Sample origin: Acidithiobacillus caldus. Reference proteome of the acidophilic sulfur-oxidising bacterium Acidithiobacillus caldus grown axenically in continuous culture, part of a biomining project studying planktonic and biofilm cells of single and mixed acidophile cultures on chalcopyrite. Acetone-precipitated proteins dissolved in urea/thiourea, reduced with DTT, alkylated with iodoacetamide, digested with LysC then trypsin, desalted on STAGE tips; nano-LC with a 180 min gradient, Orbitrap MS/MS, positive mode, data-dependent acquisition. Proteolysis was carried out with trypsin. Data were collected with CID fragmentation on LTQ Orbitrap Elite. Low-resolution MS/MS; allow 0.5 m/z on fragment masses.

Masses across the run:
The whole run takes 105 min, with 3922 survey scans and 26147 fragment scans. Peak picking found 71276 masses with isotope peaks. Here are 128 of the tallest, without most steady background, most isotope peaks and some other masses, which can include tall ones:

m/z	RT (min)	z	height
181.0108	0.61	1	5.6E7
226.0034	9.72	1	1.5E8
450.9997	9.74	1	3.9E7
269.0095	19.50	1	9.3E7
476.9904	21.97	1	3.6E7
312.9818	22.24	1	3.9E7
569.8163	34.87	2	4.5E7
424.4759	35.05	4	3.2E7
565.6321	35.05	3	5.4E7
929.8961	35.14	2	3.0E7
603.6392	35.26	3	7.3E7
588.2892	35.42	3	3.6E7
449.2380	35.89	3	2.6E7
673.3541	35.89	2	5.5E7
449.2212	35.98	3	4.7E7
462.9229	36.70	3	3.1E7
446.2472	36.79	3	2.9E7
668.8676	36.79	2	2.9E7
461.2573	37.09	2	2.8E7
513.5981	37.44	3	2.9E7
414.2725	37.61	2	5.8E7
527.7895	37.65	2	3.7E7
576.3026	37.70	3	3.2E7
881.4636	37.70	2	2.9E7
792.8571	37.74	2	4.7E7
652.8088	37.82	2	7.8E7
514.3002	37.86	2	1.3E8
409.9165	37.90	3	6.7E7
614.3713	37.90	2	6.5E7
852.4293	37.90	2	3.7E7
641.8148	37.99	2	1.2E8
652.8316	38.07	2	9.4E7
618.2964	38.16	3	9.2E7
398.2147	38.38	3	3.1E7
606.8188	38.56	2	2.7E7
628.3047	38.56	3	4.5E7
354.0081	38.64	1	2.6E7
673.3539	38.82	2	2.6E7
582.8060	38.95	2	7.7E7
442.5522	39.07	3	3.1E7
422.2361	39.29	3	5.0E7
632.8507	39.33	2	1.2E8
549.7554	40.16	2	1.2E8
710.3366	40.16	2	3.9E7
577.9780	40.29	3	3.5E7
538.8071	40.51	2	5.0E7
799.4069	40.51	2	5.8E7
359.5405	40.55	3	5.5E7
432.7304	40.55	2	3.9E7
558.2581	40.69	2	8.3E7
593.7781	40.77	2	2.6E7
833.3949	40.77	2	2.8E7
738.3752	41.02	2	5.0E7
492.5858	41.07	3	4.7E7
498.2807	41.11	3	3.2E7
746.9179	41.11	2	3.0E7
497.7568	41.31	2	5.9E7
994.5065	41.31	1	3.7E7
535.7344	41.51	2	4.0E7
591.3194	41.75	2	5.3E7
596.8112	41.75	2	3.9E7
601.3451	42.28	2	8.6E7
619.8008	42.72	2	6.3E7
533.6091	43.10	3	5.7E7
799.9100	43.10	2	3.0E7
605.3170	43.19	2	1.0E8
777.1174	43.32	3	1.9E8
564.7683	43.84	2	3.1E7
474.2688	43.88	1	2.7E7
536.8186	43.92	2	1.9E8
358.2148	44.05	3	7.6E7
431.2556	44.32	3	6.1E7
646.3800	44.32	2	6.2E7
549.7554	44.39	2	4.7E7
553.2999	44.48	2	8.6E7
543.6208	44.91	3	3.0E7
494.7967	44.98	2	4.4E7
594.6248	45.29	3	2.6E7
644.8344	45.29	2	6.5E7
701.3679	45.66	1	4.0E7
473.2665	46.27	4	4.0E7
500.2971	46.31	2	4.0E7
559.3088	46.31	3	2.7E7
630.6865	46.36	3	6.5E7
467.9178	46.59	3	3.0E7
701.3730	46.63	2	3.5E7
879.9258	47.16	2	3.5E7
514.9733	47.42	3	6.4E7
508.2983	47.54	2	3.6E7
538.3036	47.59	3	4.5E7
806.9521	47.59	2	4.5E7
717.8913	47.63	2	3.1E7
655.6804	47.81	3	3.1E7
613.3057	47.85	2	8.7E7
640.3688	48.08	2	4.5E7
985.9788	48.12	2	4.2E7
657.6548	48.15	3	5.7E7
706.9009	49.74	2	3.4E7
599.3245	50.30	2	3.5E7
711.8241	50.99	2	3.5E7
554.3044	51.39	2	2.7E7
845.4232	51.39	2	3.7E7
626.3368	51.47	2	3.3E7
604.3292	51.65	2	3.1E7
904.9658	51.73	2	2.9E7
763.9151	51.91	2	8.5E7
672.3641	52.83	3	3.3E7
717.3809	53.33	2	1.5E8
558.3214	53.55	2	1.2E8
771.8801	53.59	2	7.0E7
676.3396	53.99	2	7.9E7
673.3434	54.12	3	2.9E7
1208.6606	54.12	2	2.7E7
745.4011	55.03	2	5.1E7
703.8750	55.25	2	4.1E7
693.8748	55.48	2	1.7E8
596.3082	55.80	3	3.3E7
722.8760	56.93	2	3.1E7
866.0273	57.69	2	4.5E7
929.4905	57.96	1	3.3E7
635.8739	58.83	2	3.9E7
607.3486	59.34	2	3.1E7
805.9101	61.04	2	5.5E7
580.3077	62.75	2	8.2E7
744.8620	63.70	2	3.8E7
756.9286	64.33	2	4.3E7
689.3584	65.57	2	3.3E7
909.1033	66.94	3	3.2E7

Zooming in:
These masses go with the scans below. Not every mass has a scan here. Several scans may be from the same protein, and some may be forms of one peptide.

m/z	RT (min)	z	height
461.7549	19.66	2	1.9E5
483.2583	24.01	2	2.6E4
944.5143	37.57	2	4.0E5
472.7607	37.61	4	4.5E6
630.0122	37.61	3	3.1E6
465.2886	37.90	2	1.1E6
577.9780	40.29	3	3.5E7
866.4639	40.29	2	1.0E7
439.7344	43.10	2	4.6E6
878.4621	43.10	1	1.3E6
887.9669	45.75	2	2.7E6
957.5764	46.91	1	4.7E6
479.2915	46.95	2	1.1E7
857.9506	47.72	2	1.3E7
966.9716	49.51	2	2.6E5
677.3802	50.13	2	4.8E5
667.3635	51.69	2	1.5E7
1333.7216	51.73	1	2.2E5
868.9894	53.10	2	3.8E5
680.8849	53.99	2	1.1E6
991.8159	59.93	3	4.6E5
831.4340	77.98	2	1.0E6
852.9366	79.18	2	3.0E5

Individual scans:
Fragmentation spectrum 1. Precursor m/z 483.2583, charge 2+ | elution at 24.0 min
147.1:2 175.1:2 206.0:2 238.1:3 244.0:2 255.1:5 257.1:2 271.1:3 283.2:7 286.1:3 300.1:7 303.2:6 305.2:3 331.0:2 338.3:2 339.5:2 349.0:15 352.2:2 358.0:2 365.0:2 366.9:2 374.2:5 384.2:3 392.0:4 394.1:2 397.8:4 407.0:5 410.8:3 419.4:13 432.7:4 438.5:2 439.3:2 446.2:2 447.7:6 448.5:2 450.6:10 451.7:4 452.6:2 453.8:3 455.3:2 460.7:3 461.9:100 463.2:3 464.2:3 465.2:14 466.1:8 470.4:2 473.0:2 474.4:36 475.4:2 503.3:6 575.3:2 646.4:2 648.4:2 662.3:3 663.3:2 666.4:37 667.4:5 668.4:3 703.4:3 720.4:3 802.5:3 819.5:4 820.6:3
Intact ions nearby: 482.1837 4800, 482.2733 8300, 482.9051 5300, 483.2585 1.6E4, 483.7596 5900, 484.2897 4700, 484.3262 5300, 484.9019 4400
Match: [+43.0058]-AGKYEAGVK, probability 0.65
Matched peaks:
147.1 2 y1
175.1 2 ?
206.0 2 ?
238.1 3 ?
244.0 2 ?
255.1 5 ?
257.1 2 ?
271.1 3 ?
283.2 7 b3-NH3
286.1 3 ?
300.1 7 b3
303.2 6 y3
305.2 3 ?
331.0 2 ?
338.3 2 ?
339.5 2 ?
349.0 15 ?
352.2 2 ?
358.0 2 ?
365.0 2 ?
366.9 2 ?
374.2 5 y4
384.2 3 ?
392.0 4 ?
394.1 2 ?
397.8 4 y7^2
407.0 5 ?
410.8 3 ?
419.4 13 ?
432.7 4 ?
438.5 2 ?
439.3 2 ?
446.2 2 ?
447.7 6 ?
448.5 2 ?
450.6 10 ?
451.7 4 ?
452.6 2 ?
453.8 3 ?
455.3 2 ?
460.7 3 ?
461.9 100 ?
463.2 3 b4
464.2 3 ?
465.2 14 ?
466.1 8 ?
470.4 2 ?
473.0 2 ?
474.4 36 precursor-H2O^2
475.4 2 ?
503.3 6 y5
575.3 2 b5-NH3
646.4 2 ?
648.4 2 ?
662.3 3 ?
663.3 2 ?
666.4 37 y6
667.4 5 y6 13C
668.4 3 ?
703.4 3 b7-NH3
720.4 3 b7
802.5 3 b8-NH3
819.5 4 b8
820.6 3 ?

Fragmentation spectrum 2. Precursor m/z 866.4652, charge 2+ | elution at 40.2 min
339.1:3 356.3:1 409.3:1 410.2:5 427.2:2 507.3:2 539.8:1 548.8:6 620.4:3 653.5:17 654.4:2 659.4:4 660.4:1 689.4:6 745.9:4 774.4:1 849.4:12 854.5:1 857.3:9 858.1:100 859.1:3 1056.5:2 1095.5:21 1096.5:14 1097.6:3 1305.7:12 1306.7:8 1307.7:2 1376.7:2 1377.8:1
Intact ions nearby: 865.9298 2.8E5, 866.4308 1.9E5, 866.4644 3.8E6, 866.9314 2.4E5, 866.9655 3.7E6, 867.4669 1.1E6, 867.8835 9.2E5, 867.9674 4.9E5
Match: QNLAPLPHSDATIAGAR, probability 0.90
Matched peaks:
339.1 3 b3-NH3
356.3 1 ?
409.3 1 b4-H2O
410.2 5 b4-NH3
427.2 2 b4
507.3 2 b5-NH3
539.8 1 ?
548.8 6 y11^2
620.4 3 b6-NH3
653.5 17 y13^2
654.4 2 ?
659.4 4 y7
660.4 1 y7 13C
689.4 6 ?
745.9 4 ?
774.4 1 ?
849.4 12 ?
854.5 1 b8-NH3
857.3 9 precursor-H2O^2
858.1 100 ?
859.1 3 ?
1056.5 2 b10-NH3
1095.5 21 y11
1096.5 14 y11 13C
1097.6 3 ?
1305.7 12 y13
1306.7 8 y13 13C
1307.7 2 ?
1376.7 2 y14
1377.8 1 y14 13C

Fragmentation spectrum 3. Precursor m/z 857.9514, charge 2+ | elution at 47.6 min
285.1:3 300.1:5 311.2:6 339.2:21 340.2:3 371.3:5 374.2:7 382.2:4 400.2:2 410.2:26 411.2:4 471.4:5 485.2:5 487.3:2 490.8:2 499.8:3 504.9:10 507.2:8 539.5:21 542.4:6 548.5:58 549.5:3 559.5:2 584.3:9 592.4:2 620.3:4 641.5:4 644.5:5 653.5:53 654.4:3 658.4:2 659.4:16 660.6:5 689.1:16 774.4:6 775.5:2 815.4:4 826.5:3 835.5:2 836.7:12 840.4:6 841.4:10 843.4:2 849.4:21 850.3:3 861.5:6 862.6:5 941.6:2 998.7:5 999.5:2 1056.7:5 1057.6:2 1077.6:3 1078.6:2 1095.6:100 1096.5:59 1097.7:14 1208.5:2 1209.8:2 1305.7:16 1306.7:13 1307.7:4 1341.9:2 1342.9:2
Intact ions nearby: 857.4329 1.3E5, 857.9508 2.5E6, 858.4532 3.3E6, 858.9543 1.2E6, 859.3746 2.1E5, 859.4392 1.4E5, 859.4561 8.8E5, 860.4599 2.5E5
Relative to scan 2, this peptide measures about 17.03 Da lighter. Shared peaks include that scan's y7, y11, y11^2, y13 and y13^2. Shifted by that mass: that scan's b4 to 410.2.
Match: [-17.0265]-QNLAPLPHSDATIAGAR, probability 0.99
Matched peaks:
285.1 3 y3-H2O
300.1 5 ?
311.2 6 a3
339.2 21 b3
340.2 3 ?
371.3 5 ?
374.2 7 y4
382.2 4 a4
400.2 2 ?
410.2 26 b4
411.2 4 b4 13C
471.4 5 ?
485.2 5 ?
487.3 2 y5
490.8 2 ?
499.8 3 y10^2
504.9 10 ?
507.2 8 b5
539.5 21 y11-H2O^2
542.4 6 ?
548.5 58 y11^2
549.5 3 ?
559.5 2 ?
584.3 9 ?
592.4 2 a6
620.3 4 b6
641.5 4 ?
644.5 5 ?
653.5 53 y13^2
654.4 3 ?
658.4 2 ?
659.4 16 y7
660.6 5 y7 13C
689.1 16 y14^2
774.4 6 y8
775.5 2 y8 13C
815.4 4 ?
826.5 3 a8
835.5 2 ?
836.7 12 ?
840.4 6 ?
841.4 10 ?
843.4 2 y9-H2O
849.4 21 ?
850.3 3 ?
861.5 6 y9
862.6 5 ?
941.6 2 ?
998.7 5 ?
999.5 2 ?
1056.7 5 ?
1057.6 2 ?
1077.6 3 y11-H2O
1078.6 2 y11-H2O 13C
1095.6 100 y11
1096.5 59 y11 13C
1097.7 14 ?
1208.5 2 y12
1209.8 2 ?
1305.7 16 y13
1306.7 13 y13 13C
1307.7 4 ?
1341.9 2 ?
1342.9 2 ?

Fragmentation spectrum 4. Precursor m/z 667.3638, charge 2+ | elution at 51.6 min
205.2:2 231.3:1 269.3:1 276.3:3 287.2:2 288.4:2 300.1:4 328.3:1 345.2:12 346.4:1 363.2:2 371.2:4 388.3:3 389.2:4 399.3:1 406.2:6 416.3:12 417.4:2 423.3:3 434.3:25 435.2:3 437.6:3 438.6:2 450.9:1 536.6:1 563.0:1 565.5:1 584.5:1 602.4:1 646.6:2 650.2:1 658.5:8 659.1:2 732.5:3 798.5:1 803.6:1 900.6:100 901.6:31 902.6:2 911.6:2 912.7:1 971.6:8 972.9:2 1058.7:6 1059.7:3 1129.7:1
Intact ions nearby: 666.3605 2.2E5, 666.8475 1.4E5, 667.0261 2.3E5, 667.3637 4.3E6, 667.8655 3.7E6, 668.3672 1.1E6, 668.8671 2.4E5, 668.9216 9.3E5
Match: FGASAPAPVIFEK, probability 0.99
Matched peaks:
205.2 2 ?
231.3 1 ?
269.3 1 ?
276.3 3 ?
287.2 2 ?
288.4 2 ?
300.1 4 ?
328.3 1 ?
345.2 12 b4-H2O
346.4 1 ?
363.2 2 b4
371.2 4 ?
388.3 3 ?
389.2 4 ?
399.3 1 ?
406.2 6 ?
416.3 12 b5-H2O
417.4 2 b5-H2O 13C
423.3 3 y3
434.3 25 b5
435.2 3 b5 13C
437.6 3 ?
438.6 2 ?
450.9 1 ?
536.6 1 ?
563.0 1 ?
565.5 1 ?
584.5 1 ?
602.4 1 b7
646.6 2 ?
650.2 1 ?
658.5 8 precursor-H2O^2
659.1 2 ?
732.5 3 y6
798.5 1 b9
803.6 1 ?
900.6 100 y8
901.6 31 y8 13C
902.6 2 ?
911.6 2 b10
912.7 1 ?
971.6 8 y9
972.9 2 ?
1058.7 6 ?
1059.7 3 ?
1129.7 1 ?

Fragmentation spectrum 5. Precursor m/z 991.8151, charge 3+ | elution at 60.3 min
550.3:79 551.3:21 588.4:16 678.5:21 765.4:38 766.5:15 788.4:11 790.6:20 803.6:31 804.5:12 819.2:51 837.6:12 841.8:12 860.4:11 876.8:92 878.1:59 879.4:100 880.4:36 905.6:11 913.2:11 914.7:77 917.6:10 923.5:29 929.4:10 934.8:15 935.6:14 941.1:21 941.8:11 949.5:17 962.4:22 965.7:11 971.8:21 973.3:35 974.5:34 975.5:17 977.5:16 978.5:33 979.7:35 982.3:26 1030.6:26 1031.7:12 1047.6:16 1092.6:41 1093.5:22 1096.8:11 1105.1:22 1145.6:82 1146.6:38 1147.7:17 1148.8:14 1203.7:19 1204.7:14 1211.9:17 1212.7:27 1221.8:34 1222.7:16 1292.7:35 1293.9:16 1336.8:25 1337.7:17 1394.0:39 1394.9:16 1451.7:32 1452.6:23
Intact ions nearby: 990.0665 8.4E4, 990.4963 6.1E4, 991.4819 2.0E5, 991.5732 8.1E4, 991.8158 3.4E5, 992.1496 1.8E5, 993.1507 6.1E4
Match: AVYEALRGGLDFTKDDENVNSQPFMR as its M+1 isotope, probability 0.35; AVYEALRGGLDFTKDDENVN[+0.9840]SQPFMR, probability 0.35; AVYEALRGGLDFTKDDEN[+0.9840]VNSQPFMR, probability 0.15
Matched peaks (best match):
550.3 79 y4
551.3 21 y4 13C
588.4 16 ?
678.5 21 y5
765.4 38 y6
766.5 15 y6 13C
788.4 11 ?
790.6 20 y13^2
803.6 31 ?
804.5 12 ?
819.2 51 b15^2
837.6 12 ?
841.8 12 ?
860.4 11 b8
876.8 92 b16^2
878.1 59 ?
879.4 100 y7
880.4 36 y7 13C
905.6 11 y15-H2O^2
913.2 11 ?
914.7 77 y15^2
917.6 10 b9
923.5 29 ?
929.4 10 ?
934.8 15 ?
935.6 14 ?
941.1 21 b17^2
941.8 11 ?
949.5 17 ?
962.4 22 ?
965.7 11 ?
971.8 21 y16^2
973.3 35 ?
974.5 34 ?
975.5 17 ?
977.5 16 ?
978.5 33 y8
979.7 35 ?
982.3 26 ?
1030.6 26 b10
1031.7 12 b10 13C
1047.6 16 b19^2
1092.6 41 y9
1093.5 22 y9 13C
1096.8 11 ?
1105.1 22 ?
1145.6 82 b11
1146.6 38 b11 13C
1147.7 17 ?
1148.8 14 ?
1203.7 19 ?
1204.7 14 ?
1211.9 17 ?
1212.7 27 ?
1221.8 34 y10
1222.7 16 y10 13C
1292.7 35 b12
1293.9 16 b12 13C
1336.8 25 ?
1337.7 17 ?
1394.0 39 ?
1394.9 16 ?
1451.7 32 y12
1452.6 23 y12 13C

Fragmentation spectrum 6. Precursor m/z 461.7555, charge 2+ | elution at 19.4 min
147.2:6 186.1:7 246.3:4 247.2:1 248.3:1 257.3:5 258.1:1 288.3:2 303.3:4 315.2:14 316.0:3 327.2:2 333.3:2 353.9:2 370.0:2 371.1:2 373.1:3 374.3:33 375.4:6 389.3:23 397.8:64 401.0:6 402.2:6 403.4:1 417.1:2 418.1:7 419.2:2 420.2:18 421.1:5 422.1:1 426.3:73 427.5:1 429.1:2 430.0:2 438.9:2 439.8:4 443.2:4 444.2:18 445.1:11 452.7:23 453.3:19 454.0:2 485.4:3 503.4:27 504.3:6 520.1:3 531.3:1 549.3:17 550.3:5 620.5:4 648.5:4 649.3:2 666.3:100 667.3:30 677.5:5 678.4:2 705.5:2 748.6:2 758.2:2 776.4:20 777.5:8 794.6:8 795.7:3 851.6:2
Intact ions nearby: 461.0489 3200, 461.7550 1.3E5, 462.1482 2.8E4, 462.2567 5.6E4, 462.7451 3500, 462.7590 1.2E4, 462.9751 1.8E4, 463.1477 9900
Match: AGKYEAGVK, probability 0.99
Matched peaks:
147.2 6 y1
186.1 7 ?
246.3 4 y2
247.2 1 ?
248.3 1 ?
257.3 5 b3
258.1 1 ?
288.3 2 ?
303.3 4 y3
315.2 14 ?
316.0 3 ?
327.2 2 ?
333.3 2 ?
353.9 2 ?
370.0 2 ?
371.1 2 ?
373.1 3 ?
374.3 33 y4
375.4 6 y4 13C
389.3 23 ?
397.8 64 y7^2
401.0 6 ?
402.2 6 b4-H2O
403.4 1 ?
417.1 2 ?
418.1 7 ?
419.2 2 ?
420.2 18 b4
421.1 5 b4 13C
422.1 1 ?
426.3 73 y8^2
427.5 1 ?
429.1 2 ?
430.0 2 ?
438.9 2 ?
439.8 4 ?
443.2 4 ?
444.2 18 ?
445.1 11 ?
452.7 23 precursor-H2O^2
453.3 19 ?
454.0 2 ?
485.4 3 y5-H2O
503.4 27 y5
504.3 6 y5 13C
520.1 3 ?
531.3 1 ?
549.3 17 b5
550.3 5 b5 13C
620.5 4 ?
648.5 4 y6-H2O
649.3 2 ?
666.3 100 y6
667.3 30 y6 13C
677.5 5 b7
678.4 2 b7 13C
705.5 2 ?
748.6 2 ?
758.2 2 ?
776.4 20 b8
777.5 8 ?
794.6 8 y7
795.7 3 y7 13C
851.6 2 ?

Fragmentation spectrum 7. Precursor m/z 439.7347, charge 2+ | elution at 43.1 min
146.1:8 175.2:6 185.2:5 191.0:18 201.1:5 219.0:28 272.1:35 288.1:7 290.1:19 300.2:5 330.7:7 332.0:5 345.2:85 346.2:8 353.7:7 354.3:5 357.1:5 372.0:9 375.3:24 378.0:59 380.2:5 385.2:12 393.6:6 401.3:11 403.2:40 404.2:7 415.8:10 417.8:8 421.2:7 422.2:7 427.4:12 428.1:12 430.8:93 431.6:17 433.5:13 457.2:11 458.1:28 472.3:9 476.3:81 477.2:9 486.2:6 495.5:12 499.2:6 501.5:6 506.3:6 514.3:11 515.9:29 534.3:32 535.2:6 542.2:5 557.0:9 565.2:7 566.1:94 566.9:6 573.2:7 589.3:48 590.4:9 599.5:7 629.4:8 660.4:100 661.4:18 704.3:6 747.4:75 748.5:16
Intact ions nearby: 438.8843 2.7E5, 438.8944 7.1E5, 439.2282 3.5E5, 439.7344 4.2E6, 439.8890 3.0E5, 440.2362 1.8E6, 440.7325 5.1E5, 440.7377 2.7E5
Match: MSALMGLR, probability 0.99
Matched peaks:
146.1 8 ?
175.2 6 y1
185.2 5 ?
191.0 18 a2
201.1 5 b2-H2O
219.0 28 b2
272.1 35 b3-H2O
288.1 7 y2
290.1 19 b3
300.2 5 ?
330.7 7 y6^2
332.0 5 ?
345.2 85 y3
346.2 8 ?
353.7 7 ?
354.3 5 ?
357.1 5 ?
372.0 9 ?
375.3 24 ?
378.0 59 ?
380.2 5 ?
385.2 12 b4-H2O
393.6 6 ?
401.3 11 ?
403.2 40 b4
404.2 7 b4 13C
415.8 10 ?
417.8 8 ?
421.2 7 ?
422.2 7 ?
427.4 12 ?
428.1 12 ?
430.8 93 precursor-H2O^2
431.6 17 ?
433.5 13 ?
457.2 11 ?
458.1 28 ?
472.3 9 ?
476.3 81 y4
477.2 9 y4 13C
486.2 6 ?
495.5 12 ?
499.2 6 ?
501.5 6 ?
506.3 6 a5
514.3 11 ?
515.9 29 ?
534.3 32 b5
535.2 6 b5 13C
542.2 5 ?
557.0 9 ?
565.2 7 ?
566.1 94 ?
566.9 6 ?
573.2 7 b6-H2O
589.3 48 y5
590.4 9 y5 13C
599.5 7 ?
629.4 8 ?
660.4 100 y6
661.4 18 y6 13C
704.3 6 b7
747.4 75 y7
748.5 16 y7 13C

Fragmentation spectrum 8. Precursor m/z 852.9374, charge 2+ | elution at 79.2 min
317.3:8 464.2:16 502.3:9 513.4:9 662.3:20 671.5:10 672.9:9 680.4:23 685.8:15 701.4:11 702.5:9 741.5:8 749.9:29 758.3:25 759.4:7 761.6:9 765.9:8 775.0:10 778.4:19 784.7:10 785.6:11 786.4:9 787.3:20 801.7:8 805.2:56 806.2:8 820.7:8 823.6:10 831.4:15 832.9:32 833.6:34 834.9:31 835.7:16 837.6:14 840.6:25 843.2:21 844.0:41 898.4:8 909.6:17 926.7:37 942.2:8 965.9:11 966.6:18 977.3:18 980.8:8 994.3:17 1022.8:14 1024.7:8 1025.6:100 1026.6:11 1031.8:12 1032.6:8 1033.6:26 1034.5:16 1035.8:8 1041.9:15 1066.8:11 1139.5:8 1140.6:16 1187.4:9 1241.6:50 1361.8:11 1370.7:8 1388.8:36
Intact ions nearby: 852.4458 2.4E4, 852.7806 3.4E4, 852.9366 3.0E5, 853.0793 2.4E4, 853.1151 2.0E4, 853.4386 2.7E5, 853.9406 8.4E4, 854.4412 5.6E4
Match: [+43.0058]-LGFTVDHIVDTFQGL, probability 0.85
Matched peaks:
317.3 8 y3
464.2 16 y4
502.3 9 ?
513.4 9 b9^2
662.3 20 y6-H2O
671.5 10 ?
672.9 9 y12^2
680.4 23 y6
685.8 15 ?
701.4 11 ?
702.5 9 ?
741.5 8 ?
749.9 29 ?
758.3 25 ?
759.4 7 ?
761.6 9 ?
765.9 8 y14-H2O^2
775.0 10 y14^2
778.4 19 ?
784.7 10 ?
785.6 11 ?
786.4 9 ?
787.3 20 ?
801.7 8 ?
805.2 56 ?
806.2 8 ?
820.7 8 ?
823.6 10 ?
831.4 15 ?
832.9 32 ?
833.6 34 ?
834.9 31 ?
835.7 16 ?
837.6 14 ?
840.6 25 ?
843.2 21 ?
844.0 41 precursor-H2O^2
898.4 8 ?
909.6 17 ?
926.7 37 ?
942.2 8 ?
965.9 11 ?
966.6 18 ?
977.3 18 ?
980.8 8 ?
994.3 17 ?
1022.8 14 ?
1024.7 8 ?
1025.6 100 b9
1026.6 11 b9 13C
1031.8 12 ?
1032.6 8 ?
1033.6 26 ?
1034.5 16 ?
1035.8 8 ?
1041.9 15 ?
1066.8 11 ?
1139.5 8 ?
1140.6 16 b10
1187.4 9 ?
1241.6 50 b11
1361.8 11 ?
1370.7 8 b12-H2O
1388.8 36 b12

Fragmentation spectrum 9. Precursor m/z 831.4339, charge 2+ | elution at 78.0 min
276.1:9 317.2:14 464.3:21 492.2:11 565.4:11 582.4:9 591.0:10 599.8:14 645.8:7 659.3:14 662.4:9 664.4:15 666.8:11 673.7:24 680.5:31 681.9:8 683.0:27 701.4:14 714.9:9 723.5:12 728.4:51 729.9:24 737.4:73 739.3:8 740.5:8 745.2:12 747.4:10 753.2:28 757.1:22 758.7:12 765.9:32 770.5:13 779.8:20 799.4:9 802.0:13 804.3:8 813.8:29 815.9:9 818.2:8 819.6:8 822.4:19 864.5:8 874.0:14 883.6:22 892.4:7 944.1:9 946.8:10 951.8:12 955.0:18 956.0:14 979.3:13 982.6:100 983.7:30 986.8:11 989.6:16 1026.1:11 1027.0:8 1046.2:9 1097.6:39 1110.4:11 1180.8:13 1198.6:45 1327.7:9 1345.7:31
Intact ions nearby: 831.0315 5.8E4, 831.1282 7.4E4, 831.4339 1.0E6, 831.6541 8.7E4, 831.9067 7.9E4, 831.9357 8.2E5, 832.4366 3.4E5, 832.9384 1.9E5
Against scan 8, the neutral mass is about 43.01 Da lighter. The peaks in common include that scan's y3, y4 and y6. Moved by the same mass: that scan's b9 to 982.6, b10 to 1097.6, b11 to 1198.6, b12 to 1345.7.
Match: LGFTVDHIVDTFQGL, probability 0.99
Matched peaks:
276.1 9 ?
317.2 14 y3
464.3 21 y4
492.2 11 ?
565.4 11 y5
582.4 9 ?
591.0 10 ?
599.8 14 ?
645.8 7 ?
659.3 14 ?
662.4 9 y6-H2O
664.4 15 ?
666.8 11 ?
673.7 24 ?
680.5 31 y6
681.9 8 ?
683.0 27 ?
701.4 14 ?
714.9 9 ?
723.5 12 ?
728.4 51 ?
729.9 24 ?
737.4 73 b13^2 or y13-H2O^2
739.3 8 ?
740.5 8 ?
745.2 12 ?
747.4 10 ?
753.2 28 ?
757.1 22 ?
758.7 12 ?
765.9 32 b14^2 or y14-H2O^2
770.5 13 b7
779.8 20 ?
799.4 9 ?
802.0 13 ?
804.3 8 ?
813.8 29 ?
815.9 9 ?
818.2 8 ?
819.6 8 ?
822.4 19 precursor-H2O^2
864.5 8 ?
874.0 14 ?
883.6 22 b8
892.4 7 y8
944.1 9 ?
946.8 10 ?
951.8 12 ?
955.0 18 ?
956.0 14 ?
979.3 13 ?
982.6 100 b9
983.7 30 b9 13C
986.8 11 ?
989.6 16 ?
1026.1 11 ?
1027.0 8 ?
1046.2 9 ?
1097.6 39 b10
1110.4 11 ?
1180.8 13 ?
1198.6 45 b11
1327.7 9 b12-H2O or y12-NH3
1345.7 31 b12

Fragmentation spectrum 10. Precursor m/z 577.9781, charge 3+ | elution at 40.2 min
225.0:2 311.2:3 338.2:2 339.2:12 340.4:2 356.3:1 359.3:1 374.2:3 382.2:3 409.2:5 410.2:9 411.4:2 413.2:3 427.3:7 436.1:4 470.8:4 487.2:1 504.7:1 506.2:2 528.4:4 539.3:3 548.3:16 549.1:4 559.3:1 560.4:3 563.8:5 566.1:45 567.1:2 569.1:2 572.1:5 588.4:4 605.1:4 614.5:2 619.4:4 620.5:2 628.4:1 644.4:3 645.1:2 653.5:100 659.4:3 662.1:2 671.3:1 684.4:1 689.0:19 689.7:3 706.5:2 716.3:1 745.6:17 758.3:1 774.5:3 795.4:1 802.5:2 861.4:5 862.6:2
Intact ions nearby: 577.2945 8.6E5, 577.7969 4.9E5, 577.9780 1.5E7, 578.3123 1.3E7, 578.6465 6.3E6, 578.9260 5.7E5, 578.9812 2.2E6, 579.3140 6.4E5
The same neutral mass as scan 2, at another charge and at about the same time. Shared peaks include that scan's b4, y7, y11^2 and y13^2.
Match: QNLAPLPHSDATIAGAR, probability 0.99
Matched peaks:
225.0 2 ?
311.2 3 ?
338.2 2 b3-H2O
339.2 12 b3-NH3
340.4 2 ?
356.3 1 ?
359.3 1 ?
374.2 3 y4
382.2 3 ?
409.2 5 b4-H2O
410.2 9 b4-NH3
411.4 2 b4-NH3 13C
413.2 3 ?
427.3 7 b4
436.1 4 ?
470.8 4 ?
487.2 1 ?
504.7 1 ?
506.2 2 ?
528.4 4 ?
539.3 3 ?
548.3 16 y11^2
549.1 4 ?
559.3 1 ?
560.4 3 ?
563.8 5 ?
566.1 45 ?
567.1 2 ?
569.1 2 ?
572.1 5 ?
588.4 4 y6
605.1 4 y12^2
614.5 2 ?
619.4 4 b6-H2O
620.5 2 b6-H2O 13C
628.4 1 ?
644.4 3 ?
645.1 2 ?
653.5 100 y13^2
659.4 3 y7
662.1 2 ?
671.3 1 ?
684.4 1 ?
689.0 19 y14^2
689.7 3 ?
706.5 2 ?
716.3 1 ?
745.6 17 y15^2
758.3 1 ?
774.5 3 y8
795.4 1 ?
802.5 2 ?
861.4 5 y9
862.6 2 y9 13C

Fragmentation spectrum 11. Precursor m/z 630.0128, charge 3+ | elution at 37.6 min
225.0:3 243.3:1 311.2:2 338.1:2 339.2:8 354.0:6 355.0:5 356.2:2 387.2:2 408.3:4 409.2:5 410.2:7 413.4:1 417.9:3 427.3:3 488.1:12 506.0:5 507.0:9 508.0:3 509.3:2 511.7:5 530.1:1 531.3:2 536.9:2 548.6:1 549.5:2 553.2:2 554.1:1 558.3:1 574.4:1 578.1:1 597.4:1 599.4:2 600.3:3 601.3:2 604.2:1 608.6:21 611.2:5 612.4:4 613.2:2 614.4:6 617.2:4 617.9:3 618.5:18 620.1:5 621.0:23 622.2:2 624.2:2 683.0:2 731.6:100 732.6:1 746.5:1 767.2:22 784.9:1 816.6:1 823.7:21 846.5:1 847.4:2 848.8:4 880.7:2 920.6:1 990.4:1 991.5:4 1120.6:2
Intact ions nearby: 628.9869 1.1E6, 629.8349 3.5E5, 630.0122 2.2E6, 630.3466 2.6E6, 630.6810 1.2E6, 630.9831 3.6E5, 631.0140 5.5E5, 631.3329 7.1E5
Against scan 10, the neutral mass is about 156.10 Da heavier. Recurring here: scan 10's b4. Moved by the same mass, divided by the ion's charge: that scan's y12^2 to 683.0 (y13^2 here), y13^2 to 731.6 (y14^2 here), y14^2 to 767.2 (y15^2 here), y15^2 to 823.7 (y16^2 here).
Match: QNLAPLPHSDATIAGARR, probability 0.98
Matched peaks:
225.0 3 b2-H2O
243.3 1 ?
311.2 2 ?
338.1 2 b3-H2O
339.2 8 b3-NH3
354.0 6 ?
355.0 5 ?
356.2 2 ?
387.2 2 ?
408.3 4 y8^2
409.2 5 b4-H2O
410.2 7 b4-NH3
413.4 1 ?
417.9 3 ?
427.3 3 b4
488.1 12 y14^3
506.0 5 ?
507.0 9 ?
508.0 3 ?
509.3 2 ?
511.7 5 ?
530.1 1 ?
531.3 2 ?
536.9 2 ?
548.6 1 ?
549.5 2 ?
553.2 2 ?
554.1 1 ?
558.3 1 ?
574.4 1 ?
578.1 1 ?
597.4 1 ?
599.4 2 ?
600.3 3 ?
601.3 2 ?
604.2 1 ?
608.6 21 ?
611.2 5 ?
612.4 4 ?
613.2 2 ?
614.4 6 b12-H2O^2
617.2 4 ?
617.9 3 ?
618.5 18 ?
620.1 5 ?
621.0 23 ?
622.2 2 ?
624.2 2 precursor-H2O^3
683.0 2 y13^2
731.6 100 y14^2
732.6 1 ?
746.5 1 ?
767.2 22 y15^2
784.9 1 ?
816.6 1 ?
823.7 21 y16^2
846.5 1 ?
847.4 2 ?
848.8 4 ?
880.7 2 ?
920.6 1 ?
990.4 1 ?
991.5 4 ?
1120.6 2 ?

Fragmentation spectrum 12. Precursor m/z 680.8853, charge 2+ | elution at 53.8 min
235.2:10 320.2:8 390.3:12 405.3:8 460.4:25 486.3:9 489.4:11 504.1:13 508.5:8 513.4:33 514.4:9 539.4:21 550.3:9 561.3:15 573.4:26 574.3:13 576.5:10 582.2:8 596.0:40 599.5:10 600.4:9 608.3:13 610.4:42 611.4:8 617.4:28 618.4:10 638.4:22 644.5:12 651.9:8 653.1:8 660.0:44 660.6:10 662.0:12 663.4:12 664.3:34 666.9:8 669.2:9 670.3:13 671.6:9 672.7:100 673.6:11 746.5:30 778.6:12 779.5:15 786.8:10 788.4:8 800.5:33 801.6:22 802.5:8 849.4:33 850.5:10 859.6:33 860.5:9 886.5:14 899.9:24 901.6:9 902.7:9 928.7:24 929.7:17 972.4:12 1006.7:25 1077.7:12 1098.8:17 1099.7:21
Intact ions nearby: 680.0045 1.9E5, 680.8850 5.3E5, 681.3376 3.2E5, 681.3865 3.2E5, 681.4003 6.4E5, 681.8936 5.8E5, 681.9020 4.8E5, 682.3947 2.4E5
Match: YVGLQGAVIGIDR, probability 0.99
Matched peaks:
235.2 10 a2
320.2 8 b3
390.3 12 ?
405.3 8 a4
460.4 25 y4
486.3 9 ?
489.4 11 ?
504.1 13 ?
508.5 8 ?
513.4 33 ?
514.4 9 ?
539.4 21 ?
550.3 9 ?
561.3 15 b5
573.4 26 y5
574.3 13 y5 13C
576.5 10 ?
582.2 8 ?
596.0 40 ?
599.5 10 y12^2
600.4 9 ?
608.3 13 ?
610.4 42 ?
611.4 8 ?
617.4 28 ?
618.4 10 ?
638.4 22 ?
644.5 12 ?
651.9 8 ?
653.1 8 ?
660.0 44 ?
660.6 10 ?
662.0 12 ?
663.4 12 ?
664.3 34 ?
666.9 8 ?
669.2 9 ?
670.3 13 ?
671.6 9 ?
672.7 100 ?
673.6 11 ?
746.5 30 ?
778.6 12 ?
779.5 15 ?
786.8 10 ?
788.4 8 b8
800.5 33 y8
801.6 22 y8 13C
802.5 8 ?
849.4 33 ?
850.5 10 ?
859.6 33 ?
860.5 9 ?
886.5 14 ?
899.9 24 ?
901.6 9 b9
902.7 9 ?
928.7 24 y9
929.7 17 y9 13C
972.4 12 ?
1006.7 25 ?
1077.7 12 ?
1098.8 17 y11
1099.7 21 ?

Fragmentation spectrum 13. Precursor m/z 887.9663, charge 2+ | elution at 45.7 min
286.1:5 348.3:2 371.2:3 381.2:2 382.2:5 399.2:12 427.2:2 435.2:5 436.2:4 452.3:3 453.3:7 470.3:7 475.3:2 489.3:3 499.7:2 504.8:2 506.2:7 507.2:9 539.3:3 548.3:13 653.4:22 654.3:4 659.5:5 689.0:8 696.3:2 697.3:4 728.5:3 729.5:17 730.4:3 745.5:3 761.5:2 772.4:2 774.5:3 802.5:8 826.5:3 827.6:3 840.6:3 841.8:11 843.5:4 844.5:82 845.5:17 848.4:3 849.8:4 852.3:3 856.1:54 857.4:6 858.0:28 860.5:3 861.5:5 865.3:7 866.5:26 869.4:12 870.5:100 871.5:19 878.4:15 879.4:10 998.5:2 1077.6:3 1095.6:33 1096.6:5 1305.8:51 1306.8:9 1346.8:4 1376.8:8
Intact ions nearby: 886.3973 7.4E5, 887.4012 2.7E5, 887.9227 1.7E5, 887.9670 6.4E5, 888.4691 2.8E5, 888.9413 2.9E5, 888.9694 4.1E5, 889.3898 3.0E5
Compared with scan 2, the neutral mass is about 43.00 Da heavier. Recurring here: scan 2's y7, y11, y11^2, y13, y13^2 and y14. Shifted by that mass: scan 2's b4 to 470.3.
Match: [+43.0058]-QNLAPLPHSDATIAGAR, probability 0.85
Matched peaks:
286.1 5 b2
348.3 2 ?
371.2 3 a3
381.2 2 b3-H2O
382.2 5 b3-NH3
399.2 12 b3
427.2 2 ?
435.2 5 ?
436.2 4 ?
452.3 3 b4-H2O
453.3 7 b4-NH3
470.3 7 b4
475.3 2 ?
489.3 3 ?
499.7 2 ?
504.8 2 ?
506.2 7 ?
507.2 9 ?
539.3 3 a5
548.3 13 y11^2
653.4 22 y13^2
654.3 4 ?
659.5 5 y7
689.0 8 y14^2
696.3 2 ?
697.3 4 ?
728.5 3 ?
729.5 17 ?
730.4 3 ?
745.5 3 y15^2
761.5 2 ?
772.4 2 ?
774.5 3 y8
802.5 8 y16^2
826.5 3 ?
827.6 3 ?
840.6 3 ?
841.8 11 ?
843.5 4 y9-H2O
844.5 82 y9-NH3
845.5 17 y9-NH3 13C
848.4 3 ?
849.8 4 ?
852.3 3 ?
856.1 54 ?
857.4 6 ?
858.0 28 ?
860.5 3 ?
861.5 5 y9
865.3 7 ?
866.5 26 ?
869.4 12 ?
870.5 100 ?
871.5 19 ?
878.4 15 ?
879.4 10 ?
998.5 2 y10
1077.6 3 y11-H2O
1095.6 33 y11
1096.6 5 y11 13C
1305.8 51 y13
1306.8 9 y13 13C
1346.8 4 ?
1376.8 8 y14

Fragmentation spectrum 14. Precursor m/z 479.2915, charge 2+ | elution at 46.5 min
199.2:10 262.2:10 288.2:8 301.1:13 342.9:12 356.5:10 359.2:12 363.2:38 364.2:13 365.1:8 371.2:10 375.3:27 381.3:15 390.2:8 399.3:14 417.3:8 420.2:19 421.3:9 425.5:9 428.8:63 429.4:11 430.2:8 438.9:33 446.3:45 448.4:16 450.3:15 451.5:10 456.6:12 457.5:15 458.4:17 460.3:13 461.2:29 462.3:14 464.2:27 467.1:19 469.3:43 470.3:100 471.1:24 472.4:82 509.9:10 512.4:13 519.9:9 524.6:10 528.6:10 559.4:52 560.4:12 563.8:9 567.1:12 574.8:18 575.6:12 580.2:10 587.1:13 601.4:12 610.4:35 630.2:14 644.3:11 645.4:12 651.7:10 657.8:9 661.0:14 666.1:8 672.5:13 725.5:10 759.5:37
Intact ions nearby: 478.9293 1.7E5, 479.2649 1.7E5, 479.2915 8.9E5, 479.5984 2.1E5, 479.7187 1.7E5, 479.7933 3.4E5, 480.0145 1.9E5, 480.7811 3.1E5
Match: TPSLLALSR, probability 0.99
Matched peaks:
199.2 10 b2
262.2 10 y2
288.2 8 ?
301.1 13 ?
342.9 12 ?
356.5 10 ?
359.2 12 ?
363.2 38 ?
364.2 13 ?
365.1 8 ?
371.2 10 ?
375.3 27 y3
381.3 15 b4-H2O
390.2 8 ?
399.3 14 b4
417.3 8 ?
420.2 19 ?
421.3 9 ?
425.5 9 ?
428.8 63 y8^2
429.4 11 ?
430.2 8 ?
438.9 33 ?
446.3 45 y4
448.4 16 ?
450.3 15 ?
451.5 10 ?
456.6 12 ?
457.5 15 ?
458.4 17 ?
460.3 13 ?
461.2 29 ?
462.3 14 ?
464.2 27 ?
467.1 19 ?
469.3 43 ?
470.3 100 precursor-H2O^2
471.1 24 ?
472.4 82 ?
509.9 10 ?
512.4 13 b5
519.9 9 ?
524.6 10 ?
528.6 10 ?
559.4 52 y5
560.4 12 y5 13C
563.8 9 ?
567.1 12 ?
574.8 18 ?
575.6 12 ?
580.2 10 ?
587.1 13 ?
601.4 12 ?
610.4 35 ?
630.2 14 ?
644.3 11 ?
645.4 12 ?
651.7 10 ?
657.8 9 ?
661.0 14 ?
666.1 8 ?
672.5 13 y6
725.5 10 ?
759.5 37 y7

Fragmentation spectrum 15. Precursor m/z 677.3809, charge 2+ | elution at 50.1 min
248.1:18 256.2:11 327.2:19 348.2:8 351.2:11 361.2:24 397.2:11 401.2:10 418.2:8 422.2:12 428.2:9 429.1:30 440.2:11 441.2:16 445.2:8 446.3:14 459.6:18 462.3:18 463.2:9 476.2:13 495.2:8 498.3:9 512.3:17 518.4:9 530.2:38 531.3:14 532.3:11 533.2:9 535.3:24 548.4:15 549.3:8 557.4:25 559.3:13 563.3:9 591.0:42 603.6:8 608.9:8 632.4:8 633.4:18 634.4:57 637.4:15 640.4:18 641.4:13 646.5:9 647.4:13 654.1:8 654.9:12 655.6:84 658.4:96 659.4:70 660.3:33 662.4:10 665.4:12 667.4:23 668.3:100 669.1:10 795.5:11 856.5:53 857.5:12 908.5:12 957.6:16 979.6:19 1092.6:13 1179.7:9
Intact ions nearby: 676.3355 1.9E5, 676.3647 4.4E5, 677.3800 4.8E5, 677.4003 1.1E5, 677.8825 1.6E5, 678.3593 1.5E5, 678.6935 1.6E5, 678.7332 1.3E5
Against scan 14, this peptide measures about 396.18 Da heavier. Recurring here: scan 14's y4, y5 and y8^2. Shifted by that mass: scan 14's b4 to 795.5 (b7 here), b5 to 908.5 (b8 here).
Match: [-17.0265]-QERTPSLLALSR, probability 0.99
Matched peaks:
248.1 18 ?
256.2 11 ?
327.2 19 ?
348.2 8 ?
351.2 11 ?
361.2 24 ?
397.2 11 b3
401.2 10 ?
418.2 8 ?
422.2 12 ?
428.2 9 y4-H2O
429.1 30 y8^2
440.2 11 ?
441.2 16 ?
445.2 8 ?
446.3 14 y4
459.6 18 ?
462.3 18 ?
463.2 9 ?
476.2 13 ?
495.2 8 ?
498.3 9 b4
512.3 17 ?
518.4 9 ?
530.2 38 ?
531.3 14 ?
532.3 11 ?
533.2 9 ?
535.3 24 ?
548.4 15 ?
549.3 8 ?
557.4 25 y10^2
559.3 13 y5
563.3 9 ?
591.0 42 ?
603.6 8 ?
608.9 8 ?
632.4 8 ?
633.4 18 ?
634.4 57 ?
637.4 15 ?
640.4 18 ?
641.4 13 ?
646.5 9 ?
647.4 13 ?
654.1 8 ?
654.9 12 ?
655.6 84 ?
658.4 96 ?
659.4 70 ?
660.3 33 ?
662.4 10 ?
665.4 12 b6-NH3
667.4 23 ?
668.3 100 precursor-H2O^2
669.1 10 ?
795.5 11 b7
856.5 53 y8
857.5 12 y8 13C
908.5 12 b8
957.6 16 y9
979.6 19 b9
1092.6 13 b10
1179.7 9 b11

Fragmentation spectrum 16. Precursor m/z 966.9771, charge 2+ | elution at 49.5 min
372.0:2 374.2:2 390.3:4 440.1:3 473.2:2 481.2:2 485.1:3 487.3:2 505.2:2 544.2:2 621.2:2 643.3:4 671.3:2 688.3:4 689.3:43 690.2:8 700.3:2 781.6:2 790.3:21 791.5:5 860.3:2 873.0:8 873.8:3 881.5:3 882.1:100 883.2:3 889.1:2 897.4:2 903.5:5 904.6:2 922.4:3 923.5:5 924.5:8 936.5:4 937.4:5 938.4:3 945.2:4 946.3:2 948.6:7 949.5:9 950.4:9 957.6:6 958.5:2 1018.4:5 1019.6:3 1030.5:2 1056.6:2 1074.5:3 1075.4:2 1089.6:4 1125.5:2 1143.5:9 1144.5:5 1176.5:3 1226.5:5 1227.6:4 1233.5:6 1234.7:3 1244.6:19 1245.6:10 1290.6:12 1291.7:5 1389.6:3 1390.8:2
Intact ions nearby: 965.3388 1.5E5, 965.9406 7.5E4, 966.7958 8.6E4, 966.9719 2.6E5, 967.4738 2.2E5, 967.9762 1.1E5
Match: AVPEFVGGSADLTPSN[+0.9840]NTR, probability 0.75; AVPEFVGGSADLTPSNN[+0.9840]TR, probability 0.20
Matched peaks (best match):
372.0 2 ?
374.2 2 ?
390.3 4 y3
440.1 3 ?
473.2 2 ?
481.2 2 ?
485.1 3 ?
487.3 2 ?
505.2 2 y4
544.2 2 b5
621.2 2 ?
643.3 4 b6
671.3 2 y6-H2O
688.3 4 ?
689.3 43 y6
690.2 8 y6 13C
700.3 2 b7
781.6 2 ?
790.3 21 y7
791.5 5 ?
860.3 2 ?
873.0 8 y17-H2O^2
873.8 3 ?
881.5 3 ?
882.1 100 y17^2
883.2 3 ?
889.1 2 ?
897.4 2 b10-H2O
903.5 5 y8
904.6 2 y8 13C
922.4 3 ?
923.5 5 ?
924.5 8 ?
936.5 4 ?
937.4 5 ?
938.4 3 ?
945.2 4 ?
946.3 2 ?
948.6 7 ?
949.5 9 ?
950.4 9 ?
957.6 6 ?
958.5 2 ?
1018.4 5 y9
1019.6 3 y9 13C
1030.5 2 b11
1056.6 2 ?
1074.5 3 ?
1075.4 2 ?
1089.6 4 ?
1125.5 2 b12-H2O
1143.5 9 b12
1144.5 5 b12 13C
1176.5 3 y11
1226.5 5 b13-H2O
1227.6 4 b13-H2O 13C
1233.5 6 y12
1234.7 3 y12 13C
1244.6 19 b13
1245.6 10 b13 13C
1290.6 12 y13
1291.7 5 y13 13C
1389.6 3 y14
1390.8 2 y14 13C

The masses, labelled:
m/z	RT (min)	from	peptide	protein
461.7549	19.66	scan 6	AGKYEAGVK	cbbL
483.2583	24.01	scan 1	[+43.0058]-AGKYEAGVK (uncertain)	cbbL, if the peptide is right
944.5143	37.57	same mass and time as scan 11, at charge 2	QNLAPLPHSDATIAGARR	Transketolase (A0A1E7YWH2)
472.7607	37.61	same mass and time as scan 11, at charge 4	QNLAPLPHSDATIAGARR	Transketolase (A0A1E7YWH2)
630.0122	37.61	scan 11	QNLAPLPHSDATIAGARR	Transketolase (A0A1E7YWH2)
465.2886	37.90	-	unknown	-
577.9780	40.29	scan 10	QNLAPLPHSDATIAGAR	Transketolase (A0A1E7YWH2)
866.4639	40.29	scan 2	QNLAPLPHSDATIAGAR	Transketolase (A0A1E7YWH2)
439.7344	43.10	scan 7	MSALMGLR	Transketolase (A0A1E7YWH2)
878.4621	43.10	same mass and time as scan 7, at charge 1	MSALMGLR	Transketolase (A0A1E7YWH2)
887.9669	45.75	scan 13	[+43.0058]-QNLAPLPHSDATIAGAR	Transketolase (A0A1E7YWH2)
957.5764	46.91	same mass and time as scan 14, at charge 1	TPSLLALSR	Transketolase (A0A1E7YWH2)
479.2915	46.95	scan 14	TPSLLALSR	Transketolase (A0A1E7YWH2)
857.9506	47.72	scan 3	[-17.0265]-QNLAPLPHSDATIAGAR	Transketolase (A0A1E7YWH2)
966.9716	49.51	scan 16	AVPEFVGGSADLTPSN[+0.9840]NTR (site uncertain)	Transketolase (A0A1E7YWH2)
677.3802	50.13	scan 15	[-17.0265]-QERTPSLLALSR	Transketolase (A0A1E7YWH2)
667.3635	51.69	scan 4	FGASAPAPVIFEK	Transketolase (A0A1E7YWH2)
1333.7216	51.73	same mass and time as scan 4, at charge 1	FGASAPAPVIFEK	Transketolase (A0A1E7YWH2)
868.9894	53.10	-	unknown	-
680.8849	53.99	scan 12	YVGLQGAVIGIDR	Transketolase (A0A1E7YWH2)
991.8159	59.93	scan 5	AVYEALRGGLDFTKDDENVNSQPFMR as its M+1 isotope (modification uncertain)	cbbL
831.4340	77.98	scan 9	LGFTVDHIVDTFQGL	Transketolase (A0A1E7YWH2)
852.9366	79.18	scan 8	[+43.0058]-LGFTVDHIVDTFQGL	Transketolase (A0A1E7YWH2)

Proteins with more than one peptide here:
- Scans 2, 3, 4, 7, 8, 9, 10, 11, 12, 13, 14, 15 and 16: 9 peptides of Transketolase (BAE27_14770, A0A1E7YWH2). These scans cover residues 372-390, 449-456, 511-540 and 625-665 of its 665 residues.
- Scans 5 and 6: 2 peptides of Ribulose bisphosphate carboxylase large chain (cbbL, A0A1E7YS71). These scans cover residues 2-10 and 180-205 of its 472 residues. Scan 1 may belong here too.